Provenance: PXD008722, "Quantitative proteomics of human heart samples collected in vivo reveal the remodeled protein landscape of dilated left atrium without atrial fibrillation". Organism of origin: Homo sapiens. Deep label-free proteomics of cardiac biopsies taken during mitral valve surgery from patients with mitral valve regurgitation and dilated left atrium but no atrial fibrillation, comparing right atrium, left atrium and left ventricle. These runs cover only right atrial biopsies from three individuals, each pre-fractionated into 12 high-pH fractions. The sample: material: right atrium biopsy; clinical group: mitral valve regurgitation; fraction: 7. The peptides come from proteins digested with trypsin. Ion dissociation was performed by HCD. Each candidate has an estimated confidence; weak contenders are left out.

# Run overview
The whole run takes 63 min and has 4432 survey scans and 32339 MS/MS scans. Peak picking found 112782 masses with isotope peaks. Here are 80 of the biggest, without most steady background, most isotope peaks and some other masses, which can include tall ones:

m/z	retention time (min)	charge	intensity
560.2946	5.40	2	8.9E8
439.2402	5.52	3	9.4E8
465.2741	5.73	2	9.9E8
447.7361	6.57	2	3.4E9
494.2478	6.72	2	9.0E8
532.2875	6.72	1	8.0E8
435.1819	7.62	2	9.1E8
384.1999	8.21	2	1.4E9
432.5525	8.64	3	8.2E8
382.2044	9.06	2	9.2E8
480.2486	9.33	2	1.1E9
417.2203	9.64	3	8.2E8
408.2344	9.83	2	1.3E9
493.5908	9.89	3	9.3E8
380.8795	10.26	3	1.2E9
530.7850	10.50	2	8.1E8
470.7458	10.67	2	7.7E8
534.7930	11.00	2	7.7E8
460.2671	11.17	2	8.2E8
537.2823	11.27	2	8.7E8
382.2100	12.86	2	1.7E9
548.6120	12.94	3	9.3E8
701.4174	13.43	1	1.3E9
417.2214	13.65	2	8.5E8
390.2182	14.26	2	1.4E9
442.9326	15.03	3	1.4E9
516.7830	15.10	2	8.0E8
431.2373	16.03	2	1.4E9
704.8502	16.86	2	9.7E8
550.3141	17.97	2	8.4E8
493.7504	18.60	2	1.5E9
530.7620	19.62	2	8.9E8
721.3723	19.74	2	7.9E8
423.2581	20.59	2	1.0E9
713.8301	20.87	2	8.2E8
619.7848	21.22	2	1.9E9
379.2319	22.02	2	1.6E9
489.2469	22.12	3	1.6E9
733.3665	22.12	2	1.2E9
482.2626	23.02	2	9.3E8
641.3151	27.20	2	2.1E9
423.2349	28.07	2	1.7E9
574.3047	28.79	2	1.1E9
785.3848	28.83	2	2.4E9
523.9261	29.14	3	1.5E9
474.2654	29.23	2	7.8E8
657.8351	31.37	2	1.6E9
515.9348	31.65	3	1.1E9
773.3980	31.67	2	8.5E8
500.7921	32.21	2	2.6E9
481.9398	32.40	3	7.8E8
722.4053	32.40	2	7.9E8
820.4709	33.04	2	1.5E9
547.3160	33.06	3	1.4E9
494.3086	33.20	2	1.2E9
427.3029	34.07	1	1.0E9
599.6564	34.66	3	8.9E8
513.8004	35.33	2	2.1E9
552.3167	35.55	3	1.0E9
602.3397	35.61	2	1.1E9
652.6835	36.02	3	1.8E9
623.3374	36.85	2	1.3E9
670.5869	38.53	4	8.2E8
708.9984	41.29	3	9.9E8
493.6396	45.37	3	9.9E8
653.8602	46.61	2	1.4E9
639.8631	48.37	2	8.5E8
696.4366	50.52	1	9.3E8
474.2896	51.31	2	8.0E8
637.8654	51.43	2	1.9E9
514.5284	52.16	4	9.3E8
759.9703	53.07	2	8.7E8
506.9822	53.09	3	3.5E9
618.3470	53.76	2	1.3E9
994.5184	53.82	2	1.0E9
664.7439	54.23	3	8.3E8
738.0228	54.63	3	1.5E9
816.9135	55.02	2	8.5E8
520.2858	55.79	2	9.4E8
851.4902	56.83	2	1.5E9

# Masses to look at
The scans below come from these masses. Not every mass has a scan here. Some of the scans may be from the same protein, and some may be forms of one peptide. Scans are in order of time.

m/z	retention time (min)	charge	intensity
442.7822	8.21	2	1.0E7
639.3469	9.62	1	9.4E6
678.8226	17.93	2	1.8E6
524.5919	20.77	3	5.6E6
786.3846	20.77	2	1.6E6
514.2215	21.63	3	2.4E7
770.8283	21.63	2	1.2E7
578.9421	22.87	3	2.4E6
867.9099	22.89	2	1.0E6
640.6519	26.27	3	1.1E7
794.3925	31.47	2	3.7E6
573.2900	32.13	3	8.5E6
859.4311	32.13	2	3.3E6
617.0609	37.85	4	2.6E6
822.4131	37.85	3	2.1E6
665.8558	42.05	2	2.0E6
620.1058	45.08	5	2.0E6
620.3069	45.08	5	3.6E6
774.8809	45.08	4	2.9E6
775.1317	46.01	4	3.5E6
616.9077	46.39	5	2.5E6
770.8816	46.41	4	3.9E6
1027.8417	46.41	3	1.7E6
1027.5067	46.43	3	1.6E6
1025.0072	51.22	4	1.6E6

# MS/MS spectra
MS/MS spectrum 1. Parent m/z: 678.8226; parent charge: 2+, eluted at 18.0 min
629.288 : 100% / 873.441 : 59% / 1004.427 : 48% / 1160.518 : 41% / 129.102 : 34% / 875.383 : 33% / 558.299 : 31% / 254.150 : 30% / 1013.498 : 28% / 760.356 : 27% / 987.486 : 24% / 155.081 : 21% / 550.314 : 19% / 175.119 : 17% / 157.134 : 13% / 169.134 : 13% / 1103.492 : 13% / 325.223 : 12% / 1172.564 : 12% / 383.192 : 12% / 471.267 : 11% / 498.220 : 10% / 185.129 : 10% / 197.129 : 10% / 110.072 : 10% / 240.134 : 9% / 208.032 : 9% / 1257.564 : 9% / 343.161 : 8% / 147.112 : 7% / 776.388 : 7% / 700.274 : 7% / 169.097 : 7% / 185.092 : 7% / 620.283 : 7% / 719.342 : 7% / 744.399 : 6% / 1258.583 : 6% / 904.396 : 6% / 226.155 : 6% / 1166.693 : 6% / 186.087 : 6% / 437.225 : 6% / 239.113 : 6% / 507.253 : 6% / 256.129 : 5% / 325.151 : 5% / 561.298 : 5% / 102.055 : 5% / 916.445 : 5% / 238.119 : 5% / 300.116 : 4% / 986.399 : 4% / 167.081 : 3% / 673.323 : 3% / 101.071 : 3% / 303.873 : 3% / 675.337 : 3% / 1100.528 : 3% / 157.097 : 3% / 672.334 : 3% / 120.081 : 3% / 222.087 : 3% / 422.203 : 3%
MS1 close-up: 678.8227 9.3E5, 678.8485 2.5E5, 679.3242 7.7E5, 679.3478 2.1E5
Peak labels:
175.12  y1
471.27  y4
558.30  y5
673.32  y6
760.36  y7
875.38  y8
1004.43  y9
1103.49  y10
1160.52  y11
1257.56  y12
629.29  y12 2+
197.13  b2
254.15  b3
620.28  y12-H2O 2+
169.13  a2
226.16  a3
129.10  internal GV-CO
155.08  internal PG
157.10  internal GV
167.08  internal SP-H2O
169.10  internal PA
185.09  internal SP
238.12  internal SPA-H2O
256.13  internal SPA
300.12  internal DSP
383.19  internal PGVE
498.22  internal PGVEN[+0.9840]
101.07  imm Q
102.06  imm E
Leading candidate: VPGVEN[+0.9840]SDSPAQR (99%)

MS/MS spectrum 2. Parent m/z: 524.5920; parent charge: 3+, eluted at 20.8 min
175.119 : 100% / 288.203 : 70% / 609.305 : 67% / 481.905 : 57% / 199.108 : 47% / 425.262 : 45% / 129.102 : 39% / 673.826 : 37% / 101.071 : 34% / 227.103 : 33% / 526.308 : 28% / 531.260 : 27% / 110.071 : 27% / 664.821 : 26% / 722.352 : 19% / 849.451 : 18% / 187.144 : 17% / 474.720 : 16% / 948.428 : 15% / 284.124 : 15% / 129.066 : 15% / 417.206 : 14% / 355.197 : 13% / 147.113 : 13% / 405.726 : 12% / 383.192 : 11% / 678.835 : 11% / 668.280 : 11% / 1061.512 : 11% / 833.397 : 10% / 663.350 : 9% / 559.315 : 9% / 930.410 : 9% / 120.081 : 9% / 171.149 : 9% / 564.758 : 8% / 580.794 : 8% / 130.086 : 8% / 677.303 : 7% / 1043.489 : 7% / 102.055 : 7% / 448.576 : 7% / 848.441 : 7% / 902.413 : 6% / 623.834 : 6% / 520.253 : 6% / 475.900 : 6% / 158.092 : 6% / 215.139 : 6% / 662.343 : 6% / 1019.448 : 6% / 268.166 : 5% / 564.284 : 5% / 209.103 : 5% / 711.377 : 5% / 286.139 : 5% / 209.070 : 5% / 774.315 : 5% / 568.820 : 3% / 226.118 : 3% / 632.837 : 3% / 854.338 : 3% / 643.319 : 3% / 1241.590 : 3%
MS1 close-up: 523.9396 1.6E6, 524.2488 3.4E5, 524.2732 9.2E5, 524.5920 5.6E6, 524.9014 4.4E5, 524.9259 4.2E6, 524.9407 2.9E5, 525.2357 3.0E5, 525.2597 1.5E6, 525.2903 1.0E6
Peak labels:
175.12  y1
288.20  y2
425.26  y3
526.31  y4
677.30  y5
833.40  y6
417.21  y6 2+
948.43  y7
474.72  y7 2+
1061.51  y8
531.26  y8 2+
580.79  y9 2+
609.31  y10 2+
673.83  y11 2+
722.35  y12 2+
481.91  y12 3+
129.07  b2
226.12  b3
158.09  y1-NH3
664.82  y11-H2O 2+
101.07  a2
199.11  internal PE-CO
227.10  internal PE
284.12  internal PEG
286.14  internal EGV
383.19  internal PEGV
102.06  imm E
110.07  imm H
Leading candidate: GAPEGVIDRC[+47.9847]THIR (90%)

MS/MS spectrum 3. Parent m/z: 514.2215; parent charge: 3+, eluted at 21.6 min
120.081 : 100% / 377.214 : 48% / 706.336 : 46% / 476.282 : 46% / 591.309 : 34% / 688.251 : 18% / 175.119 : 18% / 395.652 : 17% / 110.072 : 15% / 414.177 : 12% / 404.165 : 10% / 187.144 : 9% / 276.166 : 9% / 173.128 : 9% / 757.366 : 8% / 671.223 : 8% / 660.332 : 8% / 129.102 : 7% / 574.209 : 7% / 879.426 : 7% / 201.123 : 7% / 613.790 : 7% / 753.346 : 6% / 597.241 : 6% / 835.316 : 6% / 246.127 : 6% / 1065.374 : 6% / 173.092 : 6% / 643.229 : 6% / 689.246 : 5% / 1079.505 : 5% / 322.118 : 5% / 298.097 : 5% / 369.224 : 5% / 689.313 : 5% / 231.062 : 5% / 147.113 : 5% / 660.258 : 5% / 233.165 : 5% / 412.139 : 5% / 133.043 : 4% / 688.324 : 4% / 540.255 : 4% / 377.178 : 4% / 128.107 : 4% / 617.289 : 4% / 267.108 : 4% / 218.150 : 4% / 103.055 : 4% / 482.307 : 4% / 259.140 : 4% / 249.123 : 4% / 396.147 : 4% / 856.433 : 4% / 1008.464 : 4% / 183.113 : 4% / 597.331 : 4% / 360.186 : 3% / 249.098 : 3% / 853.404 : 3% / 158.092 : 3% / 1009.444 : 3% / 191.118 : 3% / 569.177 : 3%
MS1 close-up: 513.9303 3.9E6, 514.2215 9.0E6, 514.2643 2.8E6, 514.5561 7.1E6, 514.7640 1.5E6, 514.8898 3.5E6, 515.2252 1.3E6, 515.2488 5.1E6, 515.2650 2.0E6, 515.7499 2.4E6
Peak labels:
175.12  y1
276.17  y2
377.21  y3
476.28  y4
591.31  y5
706.34  y6
853.40  y7
414.18  b3
574.21  b4
688.25  b5
835.32  b6
1065.37  b8
158.09  y1-NH3
259.14  y2-NH3
360.19  y3-NH3
688.32  y6-H2O
689.31  y6-NH3
671.22  b5-NH3
249.12  a2
660.26  a5
173.13  internal VT-CO
183.11  internal VT-H2O
201.12  internal VT
231.06  internal N[+0.9840]D
249.10  internal EH-H2O
267.11  internal EH
298.10  internal HC[+57.0215]
412.14  internal HC[+57.0215]N
110.07  imm H
120.08  imm F
133.04  imm C(cam)
Leading candidate: FEHC[+57.0215]NFN[+0.9840]DVTTR (99%)

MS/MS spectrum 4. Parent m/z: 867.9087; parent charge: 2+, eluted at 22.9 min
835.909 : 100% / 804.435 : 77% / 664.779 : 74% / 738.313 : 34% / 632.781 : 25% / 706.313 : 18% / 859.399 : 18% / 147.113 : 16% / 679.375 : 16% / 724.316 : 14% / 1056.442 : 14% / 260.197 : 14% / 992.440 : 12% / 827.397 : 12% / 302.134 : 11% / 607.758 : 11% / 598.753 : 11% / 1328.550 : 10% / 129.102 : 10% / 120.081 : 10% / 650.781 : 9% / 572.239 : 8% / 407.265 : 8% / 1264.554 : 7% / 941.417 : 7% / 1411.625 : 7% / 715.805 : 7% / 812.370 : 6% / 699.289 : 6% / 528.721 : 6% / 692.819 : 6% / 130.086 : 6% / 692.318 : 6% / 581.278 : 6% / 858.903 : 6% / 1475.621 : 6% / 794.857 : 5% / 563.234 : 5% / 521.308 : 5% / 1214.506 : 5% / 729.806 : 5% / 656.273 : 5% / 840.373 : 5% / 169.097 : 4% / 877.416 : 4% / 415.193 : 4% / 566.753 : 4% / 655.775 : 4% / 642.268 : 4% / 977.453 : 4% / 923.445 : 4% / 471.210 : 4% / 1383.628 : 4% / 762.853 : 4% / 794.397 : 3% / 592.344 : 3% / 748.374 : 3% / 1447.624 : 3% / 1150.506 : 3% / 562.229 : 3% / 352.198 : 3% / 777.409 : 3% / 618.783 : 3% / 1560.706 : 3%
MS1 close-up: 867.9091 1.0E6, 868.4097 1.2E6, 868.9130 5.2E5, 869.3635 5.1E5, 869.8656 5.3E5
Peak labels:
147.11  y1
260.20  y2
407.27  y3
521.31  y4
592.34  y5
679.38  y6
794.40  y7
923.45  y8
415.19  b3
562.23  b4
699.29  b5
812.37  b6
941.42  b7
471.21  b7 2+
1056.44  b8
528.72  b8 2+
572.24  b9 2+
1214.51  b10
607.76  b10 2+
1328.55  b11
664.78  b11 2+
1475.62  b12
738.31  b12 2+
794.86  b13 2+
129.10  y1-H2O
130.09  y1-NH3
1560.71  y13-H2O
748.37  b6-CH4SO
877.42  b7-CH4SO
992.44  b8-CH4SO
563.23  b9-H2O 2+
1150.51  b10-CH4SO
598.75  b10-H2O 2+
1264.55  b11-CH4SO
655.78  b11-H2O 2+
1411.63  b12-CH4SO
729.81  b12-NH3 2+
1447.62  a12
835.91  precursor-CH4SO 2+
858.90  precursor-H2O 2+
859.40  precursor-NH3 2+
120.08  imm F
656.27  b11-H2O 2+ isotope
Leading candidate: REEM[+15.9949]HLEDSANFIK (99%)

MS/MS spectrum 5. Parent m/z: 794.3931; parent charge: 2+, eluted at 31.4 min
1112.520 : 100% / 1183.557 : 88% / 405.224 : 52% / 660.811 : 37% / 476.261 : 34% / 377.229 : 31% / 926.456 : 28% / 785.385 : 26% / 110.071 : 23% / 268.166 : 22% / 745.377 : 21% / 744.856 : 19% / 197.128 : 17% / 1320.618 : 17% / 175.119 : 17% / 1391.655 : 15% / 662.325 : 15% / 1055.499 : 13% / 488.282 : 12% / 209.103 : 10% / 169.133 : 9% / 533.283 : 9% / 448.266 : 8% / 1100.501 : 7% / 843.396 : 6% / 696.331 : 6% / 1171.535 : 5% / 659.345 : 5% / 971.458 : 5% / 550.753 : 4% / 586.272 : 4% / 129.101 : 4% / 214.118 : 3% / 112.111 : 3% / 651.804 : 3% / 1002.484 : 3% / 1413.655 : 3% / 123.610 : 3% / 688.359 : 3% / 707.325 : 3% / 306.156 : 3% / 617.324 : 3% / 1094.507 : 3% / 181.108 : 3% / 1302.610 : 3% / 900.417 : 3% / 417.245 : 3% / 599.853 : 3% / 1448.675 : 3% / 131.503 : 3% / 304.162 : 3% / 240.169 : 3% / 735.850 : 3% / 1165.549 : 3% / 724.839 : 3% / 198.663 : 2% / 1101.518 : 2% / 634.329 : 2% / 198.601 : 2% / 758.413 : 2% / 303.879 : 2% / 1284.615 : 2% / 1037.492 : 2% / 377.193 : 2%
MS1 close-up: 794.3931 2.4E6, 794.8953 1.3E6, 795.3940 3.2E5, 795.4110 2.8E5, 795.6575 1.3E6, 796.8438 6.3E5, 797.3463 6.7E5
Peak labels: none made
Leading candidate: unidentified

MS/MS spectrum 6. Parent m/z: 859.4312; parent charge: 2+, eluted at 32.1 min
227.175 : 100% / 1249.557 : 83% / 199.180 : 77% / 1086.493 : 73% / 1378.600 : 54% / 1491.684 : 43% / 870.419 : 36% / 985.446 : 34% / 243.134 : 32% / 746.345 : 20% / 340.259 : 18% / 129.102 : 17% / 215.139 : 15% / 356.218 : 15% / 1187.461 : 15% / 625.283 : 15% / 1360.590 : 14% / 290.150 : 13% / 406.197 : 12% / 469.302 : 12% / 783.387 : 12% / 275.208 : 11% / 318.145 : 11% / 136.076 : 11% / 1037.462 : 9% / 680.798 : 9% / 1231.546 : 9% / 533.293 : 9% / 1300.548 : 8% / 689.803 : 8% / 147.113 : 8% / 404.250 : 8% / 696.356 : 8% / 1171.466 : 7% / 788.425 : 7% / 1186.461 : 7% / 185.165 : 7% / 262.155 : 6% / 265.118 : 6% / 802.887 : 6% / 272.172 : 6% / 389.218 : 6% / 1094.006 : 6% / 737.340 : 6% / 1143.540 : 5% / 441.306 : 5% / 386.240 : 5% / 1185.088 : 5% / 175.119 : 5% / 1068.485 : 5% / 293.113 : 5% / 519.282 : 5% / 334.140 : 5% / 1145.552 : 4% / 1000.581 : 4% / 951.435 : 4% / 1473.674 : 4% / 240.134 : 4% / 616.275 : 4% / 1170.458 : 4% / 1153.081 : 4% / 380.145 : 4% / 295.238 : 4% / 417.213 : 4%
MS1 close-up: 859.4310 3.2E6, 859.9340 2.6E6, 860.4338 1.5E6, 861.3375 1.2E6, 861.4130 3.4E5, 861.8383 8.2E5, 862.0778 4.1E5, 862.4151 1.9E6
Peak labels:
147.11  y1
275.21  y2
404.25  y3
533.29  y4
696.36  y5
783.39  y6
870.42  y7
985.45  y8
1086.49  y9
1249.56  y10
625.28  y10 2+
1378.60  y11
689.80  y11 2+
1491.68  y12
746.35  y12 2+
802.89  y13 2+
227.18  b2
340.26  b3
469.30  b4
129.10  y1-H2O
386.24  y3-H2O
1068.49  y9-H2O
1231.55  y10-H2O
616.28  y10-H2O 2+
1360.59  y11-H2O
680.80  y11-H2O 2+
1473.67  y12-H2O
737.34  y12-H2O 2+
199.18  a2
441.31  a4
215.14  internal LE-CO
243.13  internal LE
265.12  internal YT
293.11  internal EY
356.22  internal LLE
380.15  internal YTD
406.20  internal LEY
519.28  internal LLEY
136.08  imm Y
Leading candidate: LLLEYTDSSYEEKK (99%)

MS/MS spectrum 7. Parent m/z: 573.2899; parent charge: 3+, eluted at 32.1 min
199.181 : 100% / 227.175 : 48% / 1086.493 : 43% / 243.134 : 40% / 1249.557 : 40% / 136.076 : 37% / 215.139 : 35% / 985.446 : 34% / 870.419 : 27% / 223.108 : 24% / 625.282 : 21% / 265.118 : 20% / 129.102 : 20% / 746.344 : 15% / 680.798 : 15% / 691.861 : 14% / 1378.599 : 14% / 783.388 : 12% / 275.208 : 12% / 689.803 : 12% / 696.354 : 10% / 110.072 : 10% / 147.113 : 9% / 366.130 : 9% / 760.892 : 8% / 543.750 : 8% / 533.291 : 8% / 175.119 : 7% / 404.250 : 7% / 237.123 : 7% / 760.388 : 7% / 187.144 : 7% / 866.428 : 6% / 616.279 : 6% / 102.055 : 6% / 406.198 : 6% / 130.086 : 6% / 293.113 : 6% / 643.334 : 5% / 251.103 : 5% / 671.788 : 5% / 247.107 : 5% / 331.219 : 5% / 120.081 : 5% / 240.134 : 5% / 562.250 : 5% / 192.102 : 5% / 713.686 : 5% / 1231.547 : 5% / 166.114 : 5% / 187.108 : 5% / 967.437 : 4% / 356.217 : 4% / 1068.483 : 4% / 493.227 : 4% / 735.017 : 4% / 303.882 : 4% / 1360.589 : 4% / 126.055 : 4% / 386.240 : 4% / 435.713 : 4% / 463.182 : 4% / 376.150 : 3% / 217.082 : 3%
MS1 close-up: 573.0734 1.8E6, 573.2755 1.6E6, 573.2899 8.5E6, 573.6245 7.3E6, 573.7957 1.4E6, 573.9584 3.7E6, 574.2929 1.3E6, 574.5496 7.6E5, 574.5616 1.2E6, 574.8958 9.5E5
The same neutral mass as scan 6, at another charge and at about the same time. The peaks in common include that scan's y7, y8, y9, y10, y10 2+, y11, y11 2+ and y12 2+.
Peak labels:
147.11  y1
275.21  y2
404.25  y3
533.29  y4
696.35  y5
783.39  y6
870.42  y7
435.71  y7 2+
985.45  y8
493.23  y8 2+
1086.49  y9
543.75  y9 2+
1249.56  y10
625.28  y10 2+
1378.60  y11
689.80  y11 2+
746.34  y12 2+
227.18  b2
129.10  y1-H2O
130.09  y1-NH3
386.24  y3-H2O
967.44  y8-H2O
1068.48  y9-H2O
1231.55  y10-H2O
616.28  y10-H2O 2+
1360.59  y11-H2O
680.80  y11-H2O 2+
199.18  a2
215.14  internal LE-CO
217.08  internal TD
223.11  internal SY-CO
237.12  internal YT-CO
243.13  internal LE
247.11  internal YT-H2O
251.10  internal SY
265.12  internal YT
293.11  internal EY
356.22  internal LLE
406.20  internal LEY
102.06  imm E
136.08  imm Y
Leading candidate: LLLEYTDSSYEEKK (99%)

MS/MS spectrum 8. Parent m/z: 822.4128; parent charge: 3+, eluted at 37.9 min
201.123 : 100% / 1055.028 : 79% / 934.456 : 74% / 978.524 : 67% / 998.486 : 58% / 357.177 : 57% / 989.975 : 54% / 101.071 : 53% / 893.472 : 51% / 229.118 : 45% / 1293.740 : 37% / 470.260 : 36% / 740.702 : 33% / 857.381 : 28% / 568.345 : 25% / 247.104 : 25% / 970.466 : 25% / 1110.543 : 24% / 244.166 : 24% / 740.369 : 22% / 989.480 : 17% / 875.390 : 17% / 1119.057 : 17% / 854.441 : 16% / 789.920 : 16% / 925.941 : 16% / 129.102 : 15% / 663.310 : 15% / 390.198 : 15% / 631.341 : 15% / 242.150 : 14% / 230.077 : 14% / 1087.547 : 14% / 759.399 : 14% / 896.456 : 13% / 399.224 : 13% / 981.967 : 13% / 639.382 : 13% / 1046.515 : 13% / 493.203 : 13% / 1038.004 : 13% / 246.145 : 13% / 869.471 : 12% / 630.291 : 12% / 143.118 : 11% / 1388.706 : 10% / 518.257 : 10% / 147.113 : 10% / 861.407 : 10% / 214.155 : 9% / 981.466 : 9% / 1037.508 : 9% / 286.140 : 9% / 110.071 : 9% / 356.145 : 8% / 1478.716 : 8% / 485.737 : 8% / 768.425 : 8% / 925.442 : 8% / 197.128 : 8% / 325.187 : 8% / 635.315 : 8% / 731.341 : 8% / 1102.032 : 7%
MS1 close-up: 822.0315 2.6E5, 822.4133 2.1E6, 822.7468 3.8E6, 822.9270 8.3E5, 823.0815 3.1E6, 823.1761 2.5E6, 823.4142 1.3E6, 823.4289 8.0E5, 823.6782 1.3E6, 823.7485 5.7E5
Peak labels:
147.11  y1
390.20  y3
518.26  y4
631.34  y5
759.40  y6
896.46  y7
789.92  y13 2+
854.44  y14 2+
934.46  y15 2+
998.49  y16 2+
1055.03  y17 2+
1119.06  y18 2+
229.12  b2
357.18  b3
470.26  b4
129.10  y1-H2O
925.94  y15-NH3 2+
989.48  y16-H2O 2+
989.98  y16-NH3 2+
1046.52  y17-NH3 2+
1110.54  y18-NH3 2+
201.12  a2
214.16  internal LQ-CO
242.15  internal LQ
101.07  imm Q
110.07  imm H
Leading candidate: DLQLQC[+57.0215]EANVRELHQLQNEK (99%)

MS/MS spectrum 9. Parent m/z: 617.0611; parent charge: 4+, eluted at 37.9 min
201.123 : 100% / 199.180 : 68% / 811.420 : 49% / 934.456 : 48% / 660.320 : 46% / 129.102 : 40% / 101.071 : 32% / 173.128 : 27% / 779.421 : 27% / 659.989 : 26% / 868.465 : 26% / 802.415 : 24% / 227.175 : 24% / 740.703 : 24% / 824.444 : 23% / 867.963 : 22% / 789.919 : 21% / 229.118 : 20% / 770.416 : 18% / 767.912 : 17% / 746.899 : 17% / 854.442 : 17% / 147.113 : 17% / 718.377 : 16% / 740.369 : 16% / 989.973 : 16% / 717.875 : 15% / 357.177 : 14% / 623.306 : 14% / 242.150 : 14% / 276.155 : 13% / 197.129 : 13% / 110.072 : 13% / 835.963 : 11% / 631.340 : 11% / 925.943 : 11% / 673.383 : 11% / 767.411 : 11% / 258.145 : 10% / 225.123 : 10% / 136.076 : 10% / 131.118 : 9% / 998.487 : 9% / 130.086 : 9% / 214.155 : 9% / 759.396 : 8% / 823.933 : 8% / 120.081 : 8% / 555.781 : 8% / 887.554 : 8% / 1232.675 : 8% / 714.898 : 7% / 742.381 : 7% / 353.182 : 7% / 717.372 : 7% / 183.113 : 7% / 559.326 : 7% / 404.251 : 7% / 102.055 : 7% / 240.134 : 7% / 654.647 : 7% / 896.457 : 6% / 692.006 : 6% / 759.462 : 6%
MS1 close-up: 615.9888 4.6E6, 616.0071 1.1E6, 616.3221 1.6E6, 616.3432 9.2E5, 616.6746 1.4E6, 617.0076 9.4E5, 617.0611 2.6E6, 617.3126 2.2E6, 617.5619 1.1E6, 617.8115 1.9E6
Same neutral mass as scan 8, at another charge and at about the same time. Shared peaks include scan 8's y1, y5, y6, y7, y13 2+, y14 2+, y15 2+ and y16 2+.
Peak labels:
147.11  y1
276.16  y2
631.34  y5
759.40  y6
896.46  y7
789.92  y13 2+
854.44  y14 2+
934.46  y15 2+
623.31  y15 3+
998.49  y16 2+
229.12  b2
357.18  b3
129.10  y1-H2O
130.09  y1-NH3
258.15  y2-H2O
925.94  y15-NH3 2+
989.97  y16-NH3 2+
201.12  a2
101.07  imm Q
102.06  imm E
110.07  imm H
Leading candidate: DLQLQC[+57.0215]EANVRELHQLQNEK (99%)

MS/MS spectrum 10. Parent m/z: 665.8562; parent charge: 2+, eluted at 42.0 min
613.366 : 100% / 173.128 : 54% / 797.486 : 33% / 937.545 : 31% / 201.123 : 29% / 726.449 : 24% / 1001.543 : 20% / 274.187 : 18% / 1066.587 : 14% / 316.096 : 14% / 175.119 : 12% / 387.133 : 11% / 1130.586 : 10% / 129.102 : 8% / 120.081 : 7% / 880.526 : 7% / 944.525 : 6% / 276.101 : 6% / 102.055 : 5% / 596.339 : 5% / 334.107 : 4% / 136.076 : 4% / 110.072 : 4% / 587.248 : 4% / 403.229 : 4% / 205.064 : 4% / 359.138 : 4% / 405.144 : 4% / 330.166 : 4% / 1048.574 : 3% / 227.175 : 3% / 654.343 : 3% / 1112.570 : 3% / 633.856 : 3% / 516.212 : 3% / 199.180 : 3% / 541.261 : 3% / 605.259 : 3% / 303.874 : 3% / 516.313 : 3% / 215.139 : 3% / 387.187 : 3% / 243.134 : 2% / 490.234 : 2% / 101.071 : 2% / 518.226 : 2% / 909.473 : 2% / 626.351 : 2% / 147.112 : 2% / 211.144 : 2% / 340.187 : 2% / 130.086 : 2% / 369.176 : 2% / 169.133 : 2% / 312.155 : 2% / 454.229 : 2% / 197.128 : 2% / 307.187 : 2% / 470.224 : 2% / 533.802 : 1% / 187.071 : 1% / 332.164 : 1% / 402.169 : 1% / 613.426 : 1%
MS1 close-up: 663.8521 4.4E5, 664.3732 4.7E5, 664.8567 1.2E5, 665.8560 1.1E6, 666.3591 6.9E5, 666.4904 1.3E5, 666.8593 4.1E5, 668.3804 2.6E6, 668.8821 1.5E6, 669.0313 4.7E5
Peak labels:
175.12  y1
274.19  y2
403.23  y3
516.31  y4
613.37  y5
726.45  y6
797.49  y7
944.53  y8
1001.54  y9
1130.59  y10
201.12  b2
330.17  b3
387.19  b4
605.26  b6
596.34  y5-NH3
880.53  y8-CH4SO
937.55  y9-CH4SO
1066.59  y10-CH4SO
1112.57  y10-H2O
312.16  b3-H2O
369.18  b4-H2O
470.22  b5-CH4SO
516.21  b5-H2O
541.26  b6-CH4SO
587.25  b6-H2O
654.34  b7-CH4SO
173.13  a2
633.86  precursor-CH4SO 2+
187.07  internal EG
205.06  internal GM[+15.9949]
211.14  internal LP
215.14  internal LE-CO
243.13  internal LE
276.10  internal GM[+15.9949]A
316.10  internal EGM[+15.9949]-H2O
332.16  internal M[+15.9949]AL
334.11  internal EGM[+15.9949]
340.19  internal PLE
405.14  internal EGM[+15.9949]A
102.06  imm E
Leading candidate: SLEGM[+15.9949]ALPLEVR (99%)

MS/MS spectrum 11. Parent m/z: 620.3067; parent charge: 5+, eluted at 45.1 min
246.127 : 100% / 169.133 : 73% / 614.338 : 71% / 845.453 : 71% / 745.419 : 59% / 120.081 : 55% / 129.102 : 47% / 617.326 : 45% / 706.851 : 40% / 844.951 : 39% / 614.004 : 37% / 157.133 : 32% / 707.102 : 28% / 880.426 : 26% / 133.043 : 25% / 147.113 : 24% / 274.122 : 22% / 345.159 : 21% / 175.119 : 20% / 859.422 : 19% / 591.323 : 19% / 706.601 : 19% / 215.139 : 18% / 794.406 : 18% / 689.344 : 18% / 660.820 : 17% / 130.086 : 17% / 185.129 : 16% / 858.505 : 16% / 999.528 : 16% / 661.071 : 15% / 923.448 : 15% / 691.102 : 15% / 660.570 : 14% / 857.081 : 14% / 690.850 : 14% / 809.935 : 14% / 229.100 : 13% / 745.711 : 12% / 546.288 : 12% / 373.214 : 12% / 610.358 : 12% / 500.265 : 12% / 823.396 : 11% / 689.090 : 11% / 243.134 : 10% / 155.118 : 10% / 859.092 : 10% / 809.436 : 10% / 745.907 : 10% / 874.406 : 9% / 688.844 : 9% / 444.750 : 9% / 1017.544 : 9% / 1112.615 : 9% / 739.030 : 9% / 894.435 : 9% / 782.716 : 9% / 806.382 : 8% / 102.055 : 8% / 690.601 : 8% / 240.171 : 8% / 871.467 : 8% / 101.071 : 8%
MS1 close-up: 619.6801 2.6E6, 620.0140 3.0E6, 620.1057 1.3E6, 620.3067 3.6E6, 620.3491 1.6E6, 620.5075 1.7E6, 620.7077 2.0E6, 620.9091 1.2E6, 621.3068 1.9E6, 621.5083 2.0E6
Peak labels:
147.11  y1
794.41  y7
923.45  y8
660.82  y11 2+
739.03  y18 3+
880.43  y22 3+
274.12  b2
345.16  b3
129.10  y1-H2O
130.09  y1-NH3
133.04  a1
246.13  a2
102.06  imm E
120.08  imm F
Leading candidate: C[+57.0215]LALATHDNPLRREEM[+15.9949]HLEDSANFIK selected as M+1 (85%)

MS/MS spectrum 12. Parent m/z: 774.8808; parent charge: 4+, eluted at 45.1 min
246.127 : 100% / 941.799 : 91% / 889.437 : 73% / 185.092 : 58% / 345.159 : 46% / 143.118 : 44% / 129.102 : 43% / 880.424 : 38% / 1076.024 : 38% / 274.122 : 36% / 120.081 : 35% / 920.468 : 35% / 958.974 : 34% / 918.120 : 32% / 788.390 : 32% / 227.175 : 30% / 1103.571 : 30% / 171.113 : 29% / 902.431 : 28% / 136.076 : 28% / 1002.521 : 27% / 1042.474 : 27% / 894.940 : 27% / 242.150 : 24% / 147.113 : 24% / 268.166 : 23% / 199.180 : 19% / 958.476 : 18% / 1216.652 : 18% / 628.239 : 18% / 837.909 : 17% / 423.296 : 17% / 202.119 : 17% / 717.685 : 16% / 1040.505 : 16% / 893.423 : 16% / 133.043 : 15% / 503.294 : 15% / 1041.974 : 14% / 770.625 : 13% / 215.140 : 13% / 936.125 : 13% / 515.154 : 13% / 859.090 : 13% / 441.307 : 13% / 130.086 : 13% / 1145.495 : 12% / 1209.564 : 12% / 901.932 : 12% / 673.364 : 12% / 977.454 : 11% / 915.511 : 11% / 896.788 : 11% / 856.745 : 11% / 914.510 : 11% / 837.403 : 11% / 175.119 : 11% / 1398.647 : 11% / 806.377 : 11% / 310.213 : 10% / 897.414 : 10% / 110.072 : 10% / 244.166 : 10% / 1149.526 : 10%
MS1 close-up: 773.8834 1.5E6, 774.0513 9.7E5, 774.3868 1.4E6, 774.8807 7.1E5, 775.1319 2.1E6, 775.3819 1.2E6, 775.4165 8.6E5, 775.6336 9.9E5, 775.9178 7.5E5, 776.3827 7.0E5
Peak labels:
147.11  y1
856.75  y21 3+
880.42  y22 3+
918.12  y23 3+
941.80  y24 3+
274.12  b2
345.16  b3
1209.56  b20 2+
897.41  b23 3+
129.10  y1-H2O
130.09  y1-NH3
503.29  y4-H2O
133.04  a1
246.13  a2
770.63  precursor-NH3 4+
110.07  imm H
120.08  imm F
Leading candidate: C[+57.0215]LALATHDNPLRREEM[+15.9949]HLEDSANFIK (90%)

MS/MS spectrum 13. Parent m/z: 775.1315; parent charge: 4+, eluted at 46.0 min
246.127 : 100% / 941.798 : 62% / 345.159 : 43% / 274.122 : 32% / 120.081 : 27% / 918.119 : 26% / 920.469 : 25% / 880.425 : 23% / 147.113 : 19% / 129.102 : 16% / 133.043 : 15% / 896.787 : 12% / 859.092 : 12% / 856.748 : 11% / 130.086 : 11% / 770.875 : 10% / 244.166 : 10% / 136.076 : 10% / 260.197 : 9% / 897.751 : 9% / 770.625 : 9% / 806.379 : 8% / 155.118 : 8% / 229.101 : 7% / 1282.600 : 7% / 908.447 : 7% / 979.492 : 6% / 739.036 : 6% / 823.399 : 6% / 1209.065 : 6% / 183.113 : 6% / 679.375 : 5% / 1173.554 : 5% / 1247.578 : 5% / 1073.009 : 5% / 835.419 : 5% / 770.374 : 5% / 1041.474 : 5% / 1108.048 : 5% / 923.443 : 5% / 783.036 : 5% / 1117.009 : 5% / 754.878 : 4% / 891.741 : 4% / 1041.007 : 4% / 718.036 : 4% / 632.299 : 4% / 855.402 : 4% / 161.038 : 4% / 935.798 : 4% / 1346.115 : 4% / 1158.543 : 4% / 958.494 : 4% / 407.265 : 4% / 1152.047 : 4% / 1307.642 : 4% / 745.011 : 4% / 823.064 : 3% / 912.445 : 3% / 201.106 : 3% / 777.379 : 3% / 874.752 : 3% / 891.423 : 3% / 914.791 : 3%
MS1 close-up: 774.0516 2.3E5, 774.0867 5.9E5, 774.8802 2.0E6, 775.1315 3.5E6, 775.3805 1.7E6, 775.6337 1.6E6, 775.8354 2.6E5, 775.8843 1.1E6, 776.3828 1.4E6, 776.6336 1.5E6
Peak labels:
147.11  y1
260.20  y2
407.27  y3
679.38  y6
923.44  y8
1108.05  y18 2+
739.04  y18 3+
777.38  y19 3+
823.06  y20 3+
856.75  y21 3+
880.43  y22 3+
918.12  y23 3+
941.80  y24 3+
979.49  y25 3+
274.12  b2
345.16  b3
1152.05  b19 2+
129.10  y1-H2O
130.09  y1-NH3
133.04  a1
246.13  a2
770.37  precursor-H2O 4+
770.63  precursor-NH3 4+
120.08  imm F
770.88  precursor-NH3 4+ isotope
823.40  y20 3+ isotope
Leading candidate: C[+57.0215]LALATHDNPLRREEM[+15.9949]HLEDSANFIK selected as M+1 (95%)

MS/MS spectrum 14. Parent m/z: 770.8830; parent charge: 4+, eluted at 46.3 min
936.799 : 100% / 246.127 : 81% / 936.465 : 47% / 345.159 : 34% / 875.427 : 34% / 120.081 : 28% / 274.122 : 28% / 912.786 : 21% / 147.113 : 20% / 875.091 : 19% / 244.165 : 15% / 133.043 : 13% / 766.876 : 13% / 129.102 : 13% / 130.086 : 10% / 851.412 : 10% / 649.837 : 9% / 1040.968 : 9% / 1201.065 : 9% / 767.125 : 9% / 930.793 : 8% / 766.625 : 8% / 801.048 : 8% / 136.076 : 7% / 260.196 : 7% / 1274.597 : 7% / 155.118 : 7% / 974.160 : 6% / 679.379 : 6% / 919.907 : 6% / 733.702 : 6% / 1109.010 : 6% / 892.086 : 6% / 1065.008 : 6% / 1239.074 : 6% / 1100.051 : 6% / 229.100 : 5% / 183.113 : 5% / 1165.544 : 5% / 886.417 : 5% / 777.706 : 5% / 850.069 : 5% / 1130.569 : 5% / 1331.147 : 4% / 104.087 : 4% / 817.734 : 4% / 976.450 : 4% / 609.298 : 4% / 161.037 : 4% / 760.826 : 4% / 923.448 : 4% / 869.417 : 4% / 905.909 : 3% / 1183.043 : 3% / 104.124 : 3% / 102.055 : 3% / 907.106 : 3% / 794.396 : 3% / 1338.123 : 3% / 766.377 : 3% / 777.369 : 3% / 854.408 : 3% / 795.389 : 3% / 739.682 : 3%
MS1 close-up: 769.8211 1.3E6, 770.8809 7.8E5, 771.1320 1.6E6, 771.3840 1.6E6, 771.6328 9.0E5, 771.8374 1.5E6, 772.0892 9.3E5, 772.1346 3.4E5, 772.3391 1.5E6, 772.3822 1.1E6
Against scan 12, the neutral mass is about 15.99 Da lighter. Recurring here: that scan's b2, b3 and y1. Shifted by that mass, divided by the ion's charge: scan 12's b23 3+ to 892.09, y21 3+ to 851.41, y22 3+ to 875.09, y23 3+ to 912.79, y24 3+ to 936.47.
Peak labels:
147.11  y1
260.20  y2
679.38  y6
794.40  y7
923.45  y8
1100.05  y18 2+
733.70  y18 3+
817.73  y20 3+
851.41  y21 3+
875.09  y22 3+
912.79  y23 3+
936.47  y24 3+
974.16  y25 3+
274.12  b2
345.16  b3
892.09  b23 3+
129.10  y1-H2O
130.09  y1-NH3
777.37  y7-NH3
133.04  a1
246.13  a2
766.38  precursor-H2O 4+
766.63  precursor-NH3 4+
102.06  imm E
120.08  imm F
766.88  precursor-NH3 4+ isotope
767.13  precursor-NH3 4+ 2nd isotope
875.43  y22 3+ isotope
936.80  y24 3+ isotope
Leading candidate: C[+57.0215]LALATHDNPLRREEMHLEDSANFIK (99%)

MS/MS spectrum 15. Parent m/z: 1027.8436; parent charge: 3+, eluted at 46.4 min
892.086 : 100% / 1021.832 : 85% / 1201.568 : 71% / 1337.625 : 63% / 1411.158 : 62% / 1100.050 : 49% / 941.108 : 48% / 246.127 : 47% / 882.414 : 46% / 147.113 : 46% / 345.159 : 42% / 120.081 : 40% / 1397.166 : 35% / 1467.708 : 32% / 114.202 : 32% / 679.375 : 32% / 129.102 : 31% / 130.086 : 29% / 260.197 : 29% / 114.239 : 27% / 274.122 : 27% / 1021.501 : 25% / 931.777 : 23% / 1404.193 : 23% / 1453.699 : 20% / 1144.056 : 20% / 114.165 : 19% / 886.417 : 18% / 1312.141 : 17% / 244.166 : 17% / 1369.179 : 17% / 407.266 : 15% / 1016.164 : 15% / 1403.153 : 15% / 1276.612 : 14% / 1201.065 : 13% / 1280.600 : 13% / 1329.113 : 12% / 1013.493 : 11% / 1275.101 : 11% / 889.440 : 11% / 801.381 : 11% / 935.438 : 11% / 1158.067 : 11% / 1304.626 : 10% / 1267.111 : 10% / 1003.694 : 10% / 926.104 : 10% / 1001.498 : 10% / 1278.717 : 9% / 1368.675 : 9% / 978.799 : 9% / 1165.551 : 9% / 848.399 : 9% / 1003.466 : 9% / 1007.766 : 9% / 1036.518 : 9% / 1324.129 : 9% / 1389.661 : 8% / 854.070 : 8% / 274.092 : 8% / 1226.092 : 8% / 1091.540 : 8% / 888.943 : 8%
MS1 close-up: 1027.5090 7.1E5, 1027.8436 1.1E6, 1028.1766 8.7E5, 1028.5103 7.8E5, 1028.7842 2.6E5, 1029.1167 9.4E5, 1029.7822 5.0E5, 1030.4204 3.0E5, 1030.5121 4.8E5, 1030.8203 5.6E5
Peak labels:
147.11  y1
260.20  y2
407.27  y3
679.38  y6
1304.63  y11
1100.05  y18 2+
1226.09  y20 2+
1276.61  y21 2+
1312.14  y22 2+
1368.68  y23 2+
1404.19  y24 2+
274.12  b2
345.16  b3
882.41  b8
888.94  b15 2+
1144.06  b19 2+
1201.57  b20 2+
1280.60  b22 2+
1337.63  b23 2+
1411.16  b24 2+
1467.71  b25 2+
129.10  y1-H2O
130.09  y1-NH3
1091.54  y18-NH3 2+
1329.11  b23-NH3 2+
246.13  a2
1021.50  precursor-H2O 3+
1021.83  precursor-NH3 3+
120.08  imm F
889.44  b15 2+ isotope
1369.18  y23 2+ isotope
Leading candidate: C[+57.0215]LALATHDNPLRREEMHLEDSANFIK selected as M+1 (99%)

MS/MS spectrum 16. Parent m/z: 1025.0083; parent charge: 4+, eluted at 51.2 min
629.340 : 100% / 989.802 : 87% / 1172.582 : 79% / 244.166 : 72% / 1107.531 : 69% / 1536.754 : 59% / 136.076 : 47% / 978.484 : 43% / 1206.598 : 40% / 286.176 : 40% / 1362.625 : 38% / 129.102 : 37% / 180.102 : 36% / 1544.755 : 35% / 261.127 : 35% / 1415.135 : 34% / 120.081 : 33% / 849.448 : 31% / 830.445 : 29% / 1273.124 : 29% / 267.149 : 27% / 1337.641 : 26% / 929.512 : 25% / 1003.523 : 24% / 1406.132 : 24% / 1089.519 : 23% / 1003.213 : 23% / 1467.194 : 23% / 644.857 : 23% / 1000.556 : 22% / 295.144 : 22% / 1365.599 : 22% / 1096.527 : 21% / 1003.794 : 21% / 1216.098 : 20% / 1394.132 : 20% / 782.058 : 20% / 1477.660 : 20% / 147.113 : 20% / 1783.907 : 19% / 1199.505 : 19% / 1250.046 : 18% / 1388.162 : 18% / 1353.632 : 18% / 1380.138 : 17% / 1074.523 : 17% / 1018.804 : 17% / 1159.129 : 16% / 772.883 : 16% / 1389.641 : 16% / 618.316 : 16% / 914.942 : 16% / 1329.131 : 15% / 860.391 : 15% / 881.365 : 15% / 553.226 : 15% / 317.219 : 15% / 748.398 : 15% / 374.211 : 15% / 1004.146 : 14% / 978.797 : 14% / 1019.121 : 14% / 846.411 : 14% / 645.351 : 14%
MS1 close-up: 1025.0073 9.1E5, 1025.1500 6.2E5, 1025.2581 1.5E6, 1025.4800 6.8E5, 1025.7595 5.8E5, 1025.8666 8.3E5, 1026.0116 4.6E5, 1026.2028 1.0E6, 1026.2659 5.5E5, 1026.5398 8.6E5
Peak labels:
618.32  y6
1003.52  y9
1544.76  y14
772.88  y14 2+
846.41  y15 2+
914.94  y16 2+
1074.52  y19 2+
1172.58  y21 2+
782.06  y21 3+
1216.10  y22 2+
1273.12  y23 2+
1337.64  y24 2+
1388.16  y25 2+
1467.19  y27 2+
1089.52  y30 3+
830.45  b7
929.51  b8
1000.56  b9
1329.13  y24-NH3 2+
120.08  imm F
136.08  imm Y
Leading candidate: INM[+15.9949]KDLVVAYGTTENSPVTFAHFPEDTVEQKAESVGR selected as M+1 (90%)

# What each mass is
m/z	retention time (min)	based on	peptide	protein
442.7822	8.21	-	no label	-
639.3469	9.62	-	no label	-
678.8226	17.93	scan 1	VPGVEN[+0.9840]SDSPAQR	PPP1R12C
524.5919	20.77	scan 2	GAPEGVIDRC[+47.9847]THIR	ATP2A2
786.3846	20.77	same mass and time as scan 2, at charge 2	GAPEGVIDRC[+47.9847]THIR	ATP2A2
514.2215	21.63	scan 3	FEHC[+57.0215]NFN[+0.9840]DVTTR	CD59
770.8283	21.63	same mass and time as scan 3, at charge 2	FEHC[+57.0215]NFN[+0.9840]DVTTR	CD59
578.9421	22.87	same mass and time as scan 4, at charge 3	REEM[+15.9949]HLEDSANFIK	ATP2A2
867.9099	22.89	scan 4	REEM[+15.9949]HLEDSANFIK	ATP2A2
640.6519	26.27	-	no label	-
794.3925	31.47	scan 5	no label	-
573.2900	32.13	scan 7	LLLEYTDSSYEEKK	GSTM2 (or a close relative)
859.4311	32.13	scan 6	LLLEYTDSSYEEKK	GSTM2 (or a close relative)
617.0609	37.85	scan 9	DLQLQC[+57.0215]EANVRELHQLQNEK	SLK
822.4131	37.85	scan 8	DLQLQC[+57.0215]EANVRELHQLQNEK	SLK
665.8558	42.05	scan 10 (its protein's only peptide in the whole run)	SLEGM[+15.9949]ALPLEVR	DIP2C (rests on one peptide)
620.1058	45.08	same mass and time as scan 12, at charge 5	C[+57.0215]LALATHDNPLRREEM[+15.9949]HLEDSANFIK	ATP2A2
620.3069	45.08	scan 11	C[+57.0215]LALATHDNPLRREEM[+15.9949]HLEDSANFIK selected as M+1	ATP2A2
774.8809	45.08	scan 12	C[+57.0215]LALATHDNPLRREEM[+15.9949]HLEDSANFIK	ATP2A2
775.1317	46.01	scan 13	C[+57.0215]LALATHDNPLRREEM[+15.9949]HLEDSANFIK selected as M+1	ATP2A2
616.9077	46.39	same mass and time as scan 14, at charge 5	C[+57.0215]LALATHDNPLRREEMHLEDSANFIK	ATP2A2
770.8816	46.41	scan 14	C[+57.0215]LALATHDNPLRREEMHLEDSANFIK	ATP2A2
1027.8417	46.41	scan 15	C[+57.0215]LALATHDNPLRREEMHLEDSANFIK selected as M+1	ATP2A2
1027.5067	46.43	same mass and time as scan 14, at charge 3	C[+57.0215]LALATHDNPLRREEMHLEDSANFIK	ATP2A2
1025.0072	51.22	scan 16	INM[+15.9949]KDLVVAYGTTENSPVTFAHFPEDTVEQKAESVGR selected as M+1	ACSF2

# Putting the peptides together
- Scans 2, 4, 11, 12, 13, 14 and 15: 3 peptides of Sarcoplasmic/endoplasmic reticulum calcium ATPase 2 (ATP2A2, P16615). These scans cover residues 515-528 and 560-585 of its 1042 residues.